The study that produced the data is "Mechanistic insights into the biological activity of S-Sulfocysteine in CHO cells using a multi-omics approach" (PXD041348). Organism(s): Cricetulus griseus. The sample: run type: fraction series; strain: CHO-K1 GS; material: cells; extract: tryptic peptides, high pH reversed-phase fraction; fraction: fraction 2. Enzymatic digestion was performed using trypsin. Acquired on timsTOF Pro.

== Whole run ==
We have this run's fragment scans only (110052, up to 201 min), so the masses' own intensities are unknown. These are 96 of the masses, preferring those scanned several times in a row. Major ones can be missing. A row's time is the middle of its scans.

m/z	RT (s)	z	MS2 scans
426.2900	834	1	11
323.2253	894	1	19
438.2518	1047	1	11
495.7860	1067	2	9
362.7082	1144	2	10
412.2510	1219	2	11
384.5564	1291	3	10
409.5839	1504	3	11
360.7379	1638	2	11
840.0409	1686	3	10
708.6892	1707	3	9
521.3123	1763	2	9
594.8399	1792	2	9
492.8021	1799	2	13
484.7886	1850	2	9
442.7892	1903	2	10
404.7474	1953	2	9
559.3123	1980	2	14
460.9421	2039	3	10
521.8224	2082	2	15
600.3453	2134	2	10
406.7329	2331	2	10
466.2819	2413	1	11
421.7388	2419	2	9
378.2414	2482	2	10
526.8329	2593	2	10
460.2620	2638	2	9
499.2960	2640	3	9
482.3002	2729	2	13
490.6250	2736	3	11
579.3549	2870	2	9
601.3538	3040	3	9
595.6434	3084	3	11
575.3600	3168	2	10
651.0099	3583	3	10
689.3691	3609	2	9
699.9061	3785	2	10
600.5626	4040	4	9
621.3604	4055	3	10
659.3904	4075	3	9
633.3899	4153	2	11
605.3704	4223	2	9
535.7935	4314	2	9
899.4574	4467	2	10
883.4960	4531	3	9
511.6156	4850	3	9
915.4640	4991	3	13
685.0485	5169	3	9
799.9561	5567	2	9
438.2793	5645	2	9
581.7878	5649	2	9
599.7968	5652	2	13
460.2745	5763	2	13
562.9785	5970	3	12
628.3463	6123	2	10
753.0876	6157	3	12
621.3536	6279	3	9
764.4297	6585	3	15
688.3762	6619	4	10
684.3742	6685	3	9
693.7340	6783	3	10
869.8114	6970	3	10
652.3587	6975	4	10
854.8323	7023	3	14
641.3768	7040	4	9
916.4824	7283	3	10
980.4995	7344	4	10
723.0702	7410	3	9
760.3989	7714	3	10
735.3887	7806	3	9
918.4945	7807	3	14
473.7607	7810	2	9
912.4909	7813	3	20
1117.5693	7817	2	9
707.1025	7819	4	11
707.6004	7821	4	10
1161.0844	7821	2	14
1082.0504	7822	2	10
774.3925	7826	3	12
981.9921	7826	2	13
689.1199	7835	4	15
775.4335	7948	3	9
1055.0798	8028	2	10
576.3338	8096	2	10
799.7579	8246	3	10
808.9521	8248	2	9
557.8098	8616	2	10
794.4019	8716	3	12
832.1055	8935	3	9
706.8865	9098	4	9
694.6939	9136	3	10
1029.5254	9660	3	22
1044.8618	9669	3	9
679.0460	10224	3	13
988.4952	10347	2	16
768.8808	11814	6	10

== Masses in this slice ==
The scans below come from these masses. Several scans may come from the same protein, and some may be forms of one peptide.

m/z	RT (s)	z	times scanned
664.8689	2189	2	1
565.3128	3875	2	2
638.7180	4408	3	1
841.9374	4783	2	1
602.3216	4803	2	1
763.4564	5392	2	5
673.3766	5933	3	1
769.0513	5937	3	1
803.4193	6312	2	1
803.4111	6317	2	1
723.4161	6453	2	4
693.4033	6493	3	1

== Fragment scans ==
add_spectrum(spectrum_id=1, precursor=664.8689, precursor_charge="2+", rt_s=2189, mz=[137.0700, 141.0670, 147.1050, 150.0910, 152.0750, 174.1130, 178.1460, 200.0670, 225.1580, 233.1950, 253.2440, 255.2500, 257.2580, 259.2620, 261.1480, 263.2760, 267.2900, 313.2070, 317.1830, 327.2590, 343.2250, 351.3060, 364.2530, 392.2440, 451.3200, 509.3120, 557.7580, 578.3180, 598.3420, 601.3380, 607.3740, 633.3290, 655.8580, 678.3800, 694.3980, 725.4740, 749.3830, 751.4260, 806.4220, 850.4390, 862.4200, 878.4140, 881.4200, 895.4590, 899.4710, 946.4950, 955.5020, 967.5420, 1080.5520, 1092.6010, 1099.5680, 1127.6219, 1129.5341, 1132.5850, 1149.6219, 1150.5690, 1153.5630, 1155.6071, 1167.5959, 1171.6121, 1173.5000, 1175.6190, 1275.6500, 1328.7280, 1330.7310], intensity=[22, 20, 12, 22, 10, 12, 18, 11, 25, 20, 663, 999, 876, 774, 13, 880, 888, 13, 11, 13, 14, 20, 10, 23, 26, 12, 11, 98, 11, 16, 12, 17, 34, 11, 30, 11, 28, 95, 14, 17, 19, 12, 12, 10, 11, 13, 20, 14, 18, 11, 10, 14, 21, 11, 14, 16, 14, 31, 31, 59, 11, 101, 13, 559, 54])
Assignments: 364.2530 is a1, 392.2440 is b1, 451.3200 is y1, 578.3180 is b3, 655.8580 is precursor-18^2, 694.3980 is y3, 749.3830 is b5, 751.4260 is y4, 878.4140 is b6, 1328.7280 is precursor
Candidate sequences:
1) [TMTpro]-SADGNEK[TMTpro]	0.45
2) something unlisted	0.55
From: 14-3-3 protein gamma isoform X2 (LOC100770325, A0A3L7HLS7), if the peptide is right

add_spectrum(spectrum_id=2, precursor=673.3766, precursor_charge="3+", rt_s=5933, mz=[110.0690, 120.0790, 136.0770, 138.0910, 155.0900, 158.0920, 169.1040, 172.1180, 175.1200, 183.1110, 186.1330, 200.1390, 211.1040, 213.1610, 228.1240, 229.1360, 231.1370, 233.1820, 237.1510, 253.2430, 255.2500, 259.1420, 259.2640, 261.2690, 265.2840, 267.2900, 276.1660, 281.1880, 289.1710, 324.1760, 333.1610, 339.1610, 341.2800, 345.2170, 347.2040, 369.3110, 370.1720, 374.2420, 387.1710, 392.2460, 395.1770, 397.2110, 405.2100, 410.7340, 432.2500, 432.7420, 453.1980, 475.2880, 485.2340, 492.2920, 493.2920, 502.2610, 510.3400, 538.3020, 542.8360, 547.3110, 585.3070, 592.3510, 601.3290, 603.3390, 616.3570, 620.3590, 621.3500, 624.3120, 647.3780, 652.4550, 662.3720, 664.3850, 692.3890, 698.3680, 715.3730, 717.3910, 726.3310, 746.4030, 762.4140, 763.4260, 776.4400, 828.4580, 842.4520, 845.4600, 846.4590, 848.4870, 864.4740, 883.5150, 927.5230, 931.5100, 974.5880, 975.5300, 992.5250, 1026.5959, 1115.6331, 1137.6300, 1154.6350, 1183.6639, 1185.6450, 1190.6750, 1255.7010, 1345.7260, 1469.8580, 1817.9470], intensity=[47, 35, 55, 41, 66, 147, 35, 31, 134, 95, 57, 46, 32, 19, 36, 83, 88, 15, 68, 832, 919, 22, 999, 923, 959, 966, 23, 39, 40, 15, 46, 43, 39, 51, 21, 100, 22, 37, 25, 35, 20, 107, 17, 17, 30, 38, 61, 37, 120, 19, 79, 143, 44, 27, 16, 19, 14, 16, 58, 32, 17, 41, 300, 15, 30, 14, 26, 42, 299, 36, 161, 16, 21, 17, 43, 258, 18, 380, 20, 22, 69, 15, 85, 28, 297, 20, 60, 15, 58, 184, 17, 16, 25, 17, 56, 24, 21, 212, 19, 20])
Assignments: 158.0920 is y1-17, 175.1200 is y1, 259.1420 is y2-17, 276.1660 is y2, 392.2460 is b1, 405.2100 is y3, 475.2880 is b2-18, 485.2340 is y4-17, 493.2920 is b2, 502.2610 is y4, 601.3290 is y5, 603.3390 is b3-18, 621.3500 is b3, 692.3890 is b4, 715.3730 is y6, 746.4030 is b5-17, 763.4260 is b5, 828.4580 is y7, 846.4590 is b6-18, 864.4740 is b6, 927.5230 is y8, 992.5250 is b7, 1026.5959 is y9, 1137.6300 is y10-17, 1190.6750 is b9, 1255.7010 is y11
Candidate sequences:
1) [TMTpro]-STQAATQVVLNVPETR	0.99
From: Mitochondrial-processing peptidase subunit beta (Pmpcb, A0A8C2M9B3)

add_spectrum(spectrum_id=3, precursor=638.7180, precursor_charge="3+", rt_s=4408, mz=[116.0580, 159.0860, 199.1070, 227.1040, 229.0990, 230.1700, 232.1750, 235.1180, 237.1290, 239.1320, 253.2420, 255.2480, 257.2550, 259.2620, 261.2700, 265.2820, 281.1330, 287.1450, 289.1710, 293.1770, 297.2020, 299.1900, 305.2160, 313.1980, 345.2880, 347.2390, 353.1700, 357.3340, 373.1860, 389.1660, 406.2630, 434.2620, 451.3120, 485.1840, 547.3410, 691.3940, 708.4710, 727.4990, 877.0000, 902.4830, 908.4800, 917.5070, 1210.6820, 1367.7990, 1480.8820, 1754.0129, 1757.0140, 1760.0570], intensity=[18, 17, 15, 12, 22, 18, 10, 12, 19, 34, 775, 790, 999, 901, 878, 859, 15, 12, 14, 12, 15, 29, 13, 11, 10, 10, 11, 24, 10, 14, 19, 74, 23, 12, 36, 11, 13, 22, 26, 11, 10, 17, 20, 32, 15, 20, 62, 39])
Assignments: 305.2160 is whole tag, 406.2630 is a1, 434.2620 is b1, 451.3120 is y1, 547.3410 is b2, 902.4830 is b5, 1367.7990 is y6, 1480.8820 is y7
Candidate sequences:
1) [TMTpro]-ELPEEEK[TMTpro]K[TMTpro]	0.50
2) something unlisted	0.50
From: Transcription factor A, mitochondrial (Tfam, A0A8C2MNZ5), if the peptide is right

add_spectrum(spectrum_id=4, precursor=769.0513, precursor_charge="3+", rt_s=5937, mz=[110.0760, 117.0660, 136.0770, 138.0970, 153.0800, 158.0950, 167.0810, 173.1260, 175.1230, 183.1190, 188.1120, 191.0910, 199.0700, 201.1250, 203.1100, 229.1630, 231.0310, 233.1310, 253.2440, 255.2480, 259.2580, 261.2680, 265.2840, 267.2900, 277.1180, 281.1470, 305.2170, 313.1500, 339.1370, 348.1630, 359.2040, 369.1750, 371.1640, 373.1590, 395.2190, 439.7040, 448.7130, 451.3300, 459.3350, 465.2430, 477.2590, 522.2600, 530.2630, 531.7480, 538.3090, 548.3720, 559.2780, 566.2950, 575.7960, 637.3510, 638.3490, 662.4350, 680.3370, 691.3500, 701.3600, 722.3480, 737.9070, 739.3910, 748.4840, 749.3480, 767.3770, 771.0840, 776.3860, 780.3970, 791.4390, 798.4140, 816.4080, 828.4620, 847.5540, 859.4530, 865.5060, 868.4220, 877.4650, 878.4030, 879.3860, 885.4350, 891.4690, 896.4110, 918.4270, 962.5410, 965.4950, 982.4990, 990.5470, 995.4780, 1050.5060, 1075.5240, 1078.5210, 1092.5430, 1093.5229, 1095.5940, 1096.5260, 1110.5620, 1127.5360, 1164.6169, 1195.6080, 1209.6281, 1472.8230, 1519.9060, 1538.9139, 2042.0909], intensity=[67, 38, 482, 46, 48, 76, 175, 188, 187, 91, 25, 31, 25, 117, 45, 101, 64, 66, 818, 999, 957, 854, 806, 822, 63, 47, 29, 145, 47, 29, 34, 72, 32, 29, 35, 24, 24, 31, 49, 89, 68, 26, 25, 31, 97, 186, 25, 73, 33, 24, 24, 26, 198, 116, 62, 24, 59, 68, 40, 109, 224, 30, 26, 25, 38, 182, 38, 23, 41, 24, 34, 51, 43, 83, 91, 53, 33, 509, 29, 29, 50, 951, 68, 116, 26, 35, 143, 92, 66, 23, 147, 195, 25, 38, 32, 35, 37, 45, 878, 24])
Assignments: 136.0770 is immonium Y, 158.0950 is y1-17, 305.2170 is whole tag, 313.1500 is int QPS, 465.2430 is b1, 538.3090 is y4, 566.2950 is b2, 680.3370 is b3, 701.3600 is y5, 749.3480 is b4-18, 767.3770 is b4, 780.3970 is y6-18, 798.4140 is y6, 868.4220 is y7-17, 878.4030 is b5-18, 879.3860 is b5-17, 885.4350 is y7, 896.4110 is b5, 982.4990 is y8, 995.4780 is b6, 1078.5210 is b7-18, 1092.5430 is y9-18, 1093.5229 is y9-17, 1096.5260 is b7, 1110.5620 is y9, 1195.6080 is b8, 1209.6281 is y10
Candidate sequences:
1) [TMTpro]-C[Carbamidomethyl]TNSEVTVQPSPYLSYR	0.99
From: Translation initiation factor eIF2 assembly protein (I79_001796, G3GVP9)

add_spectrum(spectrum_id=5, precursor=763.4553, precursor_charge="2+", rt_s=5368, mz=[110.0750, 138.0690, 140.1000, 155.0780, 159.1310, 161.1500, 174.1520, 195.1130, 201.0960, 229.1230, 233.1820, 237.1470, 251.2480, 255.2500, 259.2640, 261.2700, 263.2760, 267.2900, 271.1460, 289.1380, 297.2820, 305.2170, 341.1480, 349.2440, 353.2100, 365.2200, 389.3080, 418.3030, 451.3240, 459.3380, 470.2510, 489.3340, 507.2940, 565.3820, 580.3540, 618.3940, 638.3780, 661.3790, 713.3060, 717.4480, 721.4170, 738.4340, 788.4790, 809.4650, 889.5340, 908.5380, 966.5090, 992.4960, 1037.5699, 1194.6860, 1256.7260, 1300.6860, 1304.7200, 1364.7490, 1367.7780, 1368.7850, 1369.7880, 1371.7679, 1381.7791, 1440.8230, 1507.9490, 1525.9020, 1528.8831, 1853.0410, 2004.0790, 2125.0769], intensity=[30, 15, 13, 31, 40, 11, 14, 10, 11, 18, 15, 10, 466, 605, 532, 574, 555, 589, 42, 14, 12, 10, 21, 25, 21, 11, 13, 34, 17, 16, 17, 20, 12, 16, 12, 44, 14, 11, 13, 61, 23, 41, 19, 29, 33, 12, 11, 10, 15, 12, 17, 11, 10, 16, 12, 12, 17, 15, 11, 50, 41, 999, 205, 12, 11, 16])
Assignments: 305.2170 is whole tag, 418.3030 is b1, 451.3240 is y1, 489.3340 is b2, 580.3540 is y2, 717.4480 is b4, 721.4170 is y4-17, 738.4340 is y4, 788.4790 is b5, 809.4650 is y5, 889.5340 is b6, 908.5380 is y6, 1037.5699 is y7, 1525.9020 is precursor
Candidate sequences:
1) [TMTpro]-LAEVATGEK[TMTpro]	0.90
From: 14-3-3 protein gamma isoform X2 (LOC100770325, A0A3L7HLS7)

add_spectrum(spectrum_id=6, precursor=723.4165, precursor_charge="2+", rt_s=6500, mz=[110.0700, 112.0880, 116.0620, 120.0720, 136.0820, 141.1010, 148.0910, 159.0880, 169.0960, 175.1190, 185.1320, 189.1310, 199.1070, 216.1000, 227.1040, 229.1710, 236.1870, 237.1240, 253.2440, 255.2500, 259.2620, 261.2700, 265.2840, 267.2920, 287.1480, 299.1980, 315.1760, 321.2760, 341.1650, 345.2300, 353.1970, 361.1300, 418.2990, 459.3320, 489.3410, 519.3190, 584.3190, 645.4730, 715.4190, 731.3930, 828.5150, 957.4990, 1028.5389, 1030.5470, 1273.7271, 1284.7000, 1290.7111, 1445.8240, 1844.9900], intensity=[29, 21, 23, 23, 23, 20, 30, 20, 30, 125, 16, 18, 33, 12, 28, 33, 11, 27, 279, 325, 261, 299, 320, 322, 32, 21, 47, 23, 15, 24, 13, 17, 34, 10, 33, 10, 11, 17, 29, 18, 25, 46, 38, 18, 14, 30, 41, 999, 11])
Assignments: 112.0880 is immonium R-17, 175.1190 is y1, 418.2990 is b1, 489.3410 is b2, 828.5150 is b5, 957.4990 is y8, 1028.5389 is y9, 1445.8240 is precursor
Candidate sequences:
1) [TMTpro]-LAPELSQLDR	0.90
From: Activating signal cointegrator 1 complex subunit 2 isoform 1 (H671_1g1175, A0A061IQW0)

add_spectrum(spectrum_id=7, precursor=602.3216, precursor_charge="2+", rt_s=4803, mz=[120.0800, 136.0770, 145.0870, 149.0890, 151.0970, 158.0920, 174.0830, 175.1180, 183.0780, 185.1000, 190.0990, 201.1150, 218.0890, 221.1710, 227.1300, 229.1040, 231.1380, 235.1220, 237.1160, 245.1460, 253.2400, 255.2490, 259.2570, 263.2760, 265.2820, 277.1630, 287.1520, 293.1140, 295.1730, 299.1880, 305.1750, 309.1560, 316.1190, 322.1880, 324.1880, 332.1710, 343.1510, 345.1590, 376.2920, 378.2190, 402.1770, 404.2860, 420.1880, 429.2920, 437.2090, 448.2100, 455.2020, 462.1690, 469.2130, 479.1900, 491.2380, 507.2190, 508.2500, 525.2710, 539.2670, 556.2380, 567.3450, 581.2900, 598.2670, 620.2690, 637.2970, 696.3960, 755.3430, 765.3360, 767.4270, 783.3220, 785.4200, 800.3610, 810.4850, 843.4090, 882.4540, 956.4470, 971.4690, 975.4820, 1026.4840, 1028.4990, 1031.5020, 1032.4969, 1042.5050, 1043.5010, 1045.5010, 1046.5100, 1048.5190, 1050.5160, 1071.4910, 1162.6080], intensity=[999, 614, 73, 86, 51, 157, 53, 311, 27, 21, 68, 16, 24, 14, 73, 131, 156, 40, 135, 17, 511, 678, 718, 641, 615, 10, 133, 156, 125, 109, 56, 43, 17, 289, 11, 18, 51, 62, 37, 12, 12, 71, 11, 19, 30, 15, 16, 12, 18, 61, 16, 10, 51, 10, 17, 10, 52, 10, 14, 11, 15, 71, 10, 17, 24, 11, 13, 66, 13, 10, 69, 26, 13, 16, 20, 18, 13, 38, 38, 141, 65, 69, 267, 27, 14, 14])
Assignments: 120.0800 is immonium F, 136.0770 is immonium Y, 158.0920 is y1-17, 175.1180 is y1, 322.1880 is y2, 376.2920 is a1, 404.2860 is b1, 420.1880 is y3-17, 437.2090 is y3, 508.2500 is y4, 567.3450 is b2, 620.2690 is y5-17, 637.2970 is y5, 696.3960 is b3, 767.4270 is b4, 783.3220 is y6-17, 800.3610 is y6, 882.4540 is b5
Candidate sequences:
1) [TMTpro]-VYEADFR	0.99
From: Transcription factor A, mitochondrial (Tfam, A0A8C2MNZ5)

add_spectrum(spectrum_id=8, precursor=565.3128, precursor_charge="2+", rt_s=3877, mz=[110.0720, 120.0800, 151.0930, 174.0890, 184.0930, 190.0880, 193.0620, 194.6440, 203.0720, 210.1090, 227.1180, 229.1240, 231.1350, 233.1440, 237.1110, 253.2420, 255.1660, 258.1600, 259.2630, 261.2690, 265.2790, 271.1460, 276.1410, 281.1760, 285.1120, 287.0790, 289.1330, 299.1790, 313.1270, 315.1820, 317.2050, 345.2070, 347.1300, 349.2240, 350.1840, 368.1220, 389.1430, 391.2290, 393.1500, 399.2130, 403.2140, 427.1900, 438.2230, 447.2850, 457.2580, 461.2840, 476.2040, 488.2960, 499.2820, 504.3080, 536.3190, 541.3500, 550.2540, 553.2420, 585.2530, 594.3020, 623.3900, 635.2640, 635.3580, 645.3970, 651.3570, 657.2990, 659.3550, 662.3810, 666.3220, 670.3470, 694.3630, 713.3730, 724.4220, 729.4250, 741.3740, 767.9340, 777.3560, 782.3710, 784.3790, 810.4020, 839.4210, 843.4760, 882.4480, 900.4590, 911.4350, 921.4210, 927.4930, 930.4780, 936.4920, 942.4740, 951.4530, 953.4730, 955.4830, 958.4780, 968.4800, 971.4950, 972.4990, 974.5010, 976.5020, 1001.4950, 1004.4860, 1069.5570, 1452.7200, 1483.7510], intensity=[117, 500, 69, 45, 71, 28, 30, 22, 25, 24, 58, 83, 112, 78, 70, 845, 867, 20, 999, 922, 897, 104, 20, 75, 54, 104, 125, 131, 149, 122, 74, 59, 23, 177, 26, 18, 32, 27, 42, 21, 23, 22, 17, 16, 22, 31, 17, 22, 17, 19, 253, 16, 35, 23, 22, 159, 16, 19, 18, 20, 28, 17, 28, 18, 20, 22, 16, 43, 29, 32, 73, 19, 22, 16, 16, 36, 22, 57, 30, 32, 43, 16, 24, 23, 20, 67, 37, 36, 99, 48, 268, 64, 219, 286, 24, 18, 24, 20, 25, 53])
Assignments: 120.0800 is immonium F, 258.1600 is y2-18, 536.3190 is y4, 594.3020 is b3, 651.3570 is y5, 741.3740 is b4
Candidate sequences:
1) [TMTpro]-SSDFITR	0.80
2) something unlisted	0.20
From: Translation initiation factor eIF2 assembly protein (I79_001796, G3GVP9), if the peptide is right

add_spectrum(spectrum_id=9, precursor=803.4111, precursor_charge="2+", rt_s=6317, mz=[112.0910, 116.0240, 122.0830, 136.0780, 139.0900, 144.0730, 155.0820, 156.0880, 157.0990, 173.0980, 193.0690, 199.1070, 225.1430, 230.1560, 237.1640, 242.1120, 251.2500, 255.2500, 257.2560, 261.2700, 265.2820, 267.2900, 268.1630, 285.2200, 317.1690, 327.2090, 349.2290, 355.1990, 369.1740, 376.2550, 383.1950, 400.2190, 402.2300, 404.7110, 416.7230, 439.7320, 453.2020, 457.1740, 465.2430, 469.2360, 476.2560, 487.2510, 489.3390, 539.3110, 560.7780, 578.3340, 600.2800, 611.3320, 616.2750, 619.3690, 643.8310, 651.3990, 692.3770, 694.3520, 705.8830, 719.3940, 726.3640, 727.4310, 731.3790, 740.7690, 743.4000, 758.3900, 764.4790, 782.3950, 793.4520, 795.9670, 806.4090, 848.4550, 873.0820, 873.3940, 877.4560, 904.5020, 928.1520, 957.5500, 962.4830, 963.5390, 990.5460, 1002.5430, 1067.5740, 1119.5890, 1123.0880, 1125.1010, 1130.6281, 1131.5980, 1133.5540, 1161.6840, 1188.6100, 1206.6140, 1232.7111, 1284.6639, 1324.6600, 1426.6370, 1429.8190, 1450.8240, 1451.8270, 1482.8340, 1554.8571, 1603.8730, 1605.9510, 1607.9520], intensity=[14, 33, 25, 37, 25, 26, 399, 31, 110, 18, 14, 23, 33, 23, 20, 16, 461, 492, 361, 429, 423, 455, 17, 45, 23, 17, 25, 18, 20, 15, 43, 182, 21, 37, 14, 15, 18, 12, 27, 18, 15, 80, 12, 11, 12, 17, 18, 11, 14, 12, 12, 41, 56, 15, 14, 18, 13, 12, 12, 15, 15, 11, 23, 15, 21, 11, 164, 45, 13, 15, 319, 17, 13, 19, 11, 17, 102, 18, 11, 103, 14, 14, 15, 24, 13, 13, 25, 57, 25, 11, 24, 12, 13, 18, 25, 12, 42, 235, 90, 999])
Assignments: 383.1950 is y4-17, 400.2190 is y4, 465.2430 is b1, 469.2360 is y5-18, 487.2510 is y5, 578.3340 is b2, 692.3770 is b3, 782.3950 is y8-18, 806.4090 is b4, 877.4560 is b5, 990.5460 is b6, 1119.5890 is b7, 1188.6100 is b8-18, 1206.6140 is b8
Candidate sequences:
1) [TMTpro]-C[Carbamidomethyl]LNNAIESPGLN	0.99
From: Band 4.1-like protein 5 (Epb41l5, A0A9J7G1L8)

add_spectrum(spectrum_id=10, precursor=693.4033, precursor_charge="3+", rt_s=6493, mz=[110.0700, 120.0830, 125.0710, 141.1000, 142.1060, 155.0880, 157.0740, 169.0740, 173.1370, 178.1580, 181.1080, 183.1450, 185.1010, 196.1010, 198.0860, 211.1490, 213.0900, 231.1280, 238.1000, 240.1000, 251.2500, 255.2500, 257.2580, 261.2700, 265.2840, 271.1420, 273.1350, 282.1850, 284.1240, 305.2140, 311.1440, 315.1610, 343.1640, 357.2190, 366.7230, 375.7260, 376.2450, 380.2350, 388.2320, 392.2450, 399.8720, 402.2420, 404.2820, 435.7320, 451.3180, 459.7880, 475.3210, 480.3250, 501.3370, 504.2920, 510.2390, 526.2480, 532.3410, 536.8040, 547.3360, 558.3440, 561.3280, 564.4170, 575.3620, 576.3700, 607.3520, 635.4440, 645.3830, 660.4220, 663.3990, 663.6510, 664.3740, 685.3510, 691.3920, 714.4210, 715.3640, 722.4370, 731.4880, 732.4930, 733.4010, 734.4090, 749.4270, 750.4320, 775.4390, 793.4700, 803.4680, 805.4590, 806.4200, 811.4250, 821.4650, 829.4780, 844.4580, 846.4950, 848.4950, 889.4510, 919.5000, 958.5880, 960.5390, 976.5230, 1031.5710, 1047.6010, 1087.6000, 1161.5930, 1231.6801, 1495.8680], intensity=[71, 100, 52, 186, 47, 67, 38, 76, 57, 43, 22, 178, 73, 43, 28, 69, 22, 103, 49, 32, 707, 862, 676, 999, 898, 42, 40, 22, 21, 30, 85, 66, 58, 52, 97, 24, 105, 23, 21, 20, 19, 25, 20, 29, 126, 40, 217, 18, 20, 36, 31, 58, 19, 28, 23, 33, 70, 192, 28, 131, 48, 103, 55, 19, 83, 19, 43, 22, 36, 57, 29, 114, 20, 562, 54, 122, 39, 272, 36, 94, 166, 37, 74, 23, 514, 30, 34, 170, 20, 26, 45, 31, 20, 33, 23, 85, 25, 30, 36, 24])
Assignments: 284.1240 is int DPA, 305.2140 is whole tag, 376.2450 is b1, 451.3180 is y1, 475.3210 is b2, 526.2480 is int PLAED, 576.3700 is b3, 635.4440 is y3, 645.3830 is b4-18, 663.3990 is b4, 722.4370 is a5, 732.4930 is y4, 750.4320 is b5, 793.4700 is a6, 803.4680 is b6-18, 821.4650 is b6, 1047.6010 is y7, 1231.6801 is b10
Candidate sequences:
1) [TMTpro]-AVTSSAPLAEDPALK[TMTpro]	0.99
From: Band 4.1-like protein 5 (Epb41l5, A0A9J7G1L8)

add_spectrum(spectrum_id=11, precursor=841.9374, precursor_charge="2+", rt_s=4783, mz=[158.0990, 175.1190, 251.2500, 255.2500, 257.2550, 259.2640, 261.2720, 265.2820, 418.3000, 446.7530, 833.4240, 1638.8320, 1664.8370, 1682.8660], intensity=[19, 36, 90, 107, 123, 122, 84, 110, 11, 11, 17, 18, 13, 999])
Assignments: 175.1190 is y1, 418.3000 is b1, 833.4240 is precursor-17^2, 1682.8660 is precursor
Candidate sequences:
1) [TMTpro]-LC[Carbamidomethyl]TNVTESEVAR	0.60
2) something unlisted	0.40
From: Mitochondrial-processing peptidase subunit beta (Pmpcb, A0A8C2M9B3), if the peptide is right

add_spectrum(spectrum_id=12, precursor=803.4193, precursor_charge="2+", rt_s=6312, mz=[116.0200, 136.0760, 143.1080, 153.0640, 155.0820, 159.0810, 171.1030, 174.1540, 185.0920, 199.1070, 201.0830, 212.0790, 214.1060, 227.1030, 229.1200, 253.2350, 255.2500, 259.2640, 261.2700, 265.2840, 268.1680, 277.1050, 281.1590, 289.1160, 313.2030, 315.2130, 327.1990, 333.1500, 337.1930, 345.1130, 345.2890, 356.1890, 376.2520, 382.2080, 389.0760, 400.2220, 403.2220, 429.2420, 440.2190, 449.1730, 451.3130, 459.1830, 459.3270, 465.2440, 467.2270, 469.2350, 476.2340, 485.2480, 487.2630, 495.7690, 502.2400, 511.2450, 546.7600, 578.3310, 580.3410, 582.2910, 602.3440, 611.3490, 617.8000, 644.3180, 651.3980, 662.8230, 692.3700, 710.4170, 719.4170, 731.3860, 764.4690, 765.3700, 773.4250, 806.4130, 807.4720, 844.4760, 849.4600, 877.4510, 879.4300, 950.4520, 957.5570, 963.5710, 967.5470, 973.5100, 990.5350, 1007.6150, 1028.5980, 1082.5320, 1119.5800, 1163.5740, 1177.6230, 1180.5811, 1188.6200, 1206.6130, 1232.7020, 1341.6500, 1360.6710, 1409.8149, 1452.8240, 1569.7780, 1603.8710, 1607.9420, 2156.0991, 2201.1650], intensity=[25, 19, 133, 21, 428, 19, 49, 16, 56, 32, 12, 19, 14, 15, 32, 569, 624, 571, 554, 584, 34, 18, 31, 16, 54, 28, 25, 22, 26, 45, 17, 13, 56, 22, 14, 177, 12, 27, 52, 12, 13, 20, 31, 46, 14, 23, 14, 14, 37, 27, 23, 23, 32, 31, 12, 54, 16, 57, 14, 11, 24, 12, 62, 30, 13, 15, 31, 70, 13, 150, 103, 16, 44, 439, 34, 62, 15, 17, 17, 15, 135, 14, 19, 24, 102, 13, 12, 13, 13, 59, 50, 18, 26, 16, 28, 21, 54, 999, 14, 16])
The same precursor as scan 9 and at about the same time. Shared peaks include scan 9's b2, b3, b4, b5, b6, b7, b8 and y4.
Assignments: 229.1200 is y2-17, 382.2080 is y4-18, 400.2220 is y4, 465.2440 is b1, 469.2350 is y5-18, 578.3310 is b2, 692.3700 is b3, 806.4130 is b4, 849.4600 is a5, 877.4510 is b5, 973.5100 is b6-17, 990.5350 is b6, 1119.5800 is b7, 1206.6130 is b8, 1360.6710 is b10
Candidate sequences:
1) [TMTpro]-C[Carbamidomethyl]LNNAIESPGLN	0.90
From: Band 4.1-like protein 5 (Epb41l5, A0A9J7G1L8)

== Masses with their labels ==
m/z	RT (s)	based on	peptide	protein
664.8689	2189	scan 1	[TMTpro]-SADGNEK[TMTpro] (only a guess)	14-3-3 protein gamma isoform X2 (A0A3L7HLS7), if the peptide is right
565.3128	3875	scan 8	[TMTpro]-SSDFITR (uncertain)	Translation initiation factor eIF2 assembly protein (G3GVP9), if the peptide is right
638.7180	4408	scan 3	[TMTpro]-ELPEEEK[TMTpro]K[TMTpro] (uncertain)	Tfam, if the peptide is right
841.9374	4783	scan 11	[TMTpro]-LC[Carbamidomethyl]TNVTESEVAR (uncertain)	Pmpcb, if the peptide is right
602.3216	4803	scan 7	[TMTpro]-VYEADFR	Tfam
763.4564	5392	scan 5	[TMTpro]-LAEVATGEK[TMTpro]	14-3-3 protein gamma isoform X2 (A0A3L7HLS7)
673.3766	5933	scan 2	[TMTpro]-STQAATQVVLNVPETR	Pmpcb
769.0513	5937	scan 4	[TMTpro]-C[Carbamidomethyl]TNSEVTVQPSPYLSYR	Translation initiation factor eIF2 assembly protein (G3GVP9)
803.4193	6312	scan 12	[TMTpro]-C[Carbamidomethyl]LNNAIESPGLN	Epb41l5
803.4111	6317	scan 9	[TMTpro]-C[Carbamidomethyl]LNNAIESPGLN	Epb41l5
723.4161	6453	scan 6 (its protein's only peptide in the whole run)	[TMTpro]-LAPELSQLDR	Activating signal cointegrator 1 complex subunit 2 isoform 1 (A0A061IQW0) (rests on one peptide)
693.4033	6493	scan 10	[TMTpro]-AVTSSAPLAEDPALK[TMTpro]	Epb41l5

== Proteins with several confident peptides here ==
- Scans 9, 10 and 12: 2 peptides of Band 4.1-like protein 5 (Epb41l5, A0A9J7G1L8). These scans cover residues 543-554 and 707-721 of its 730 residues.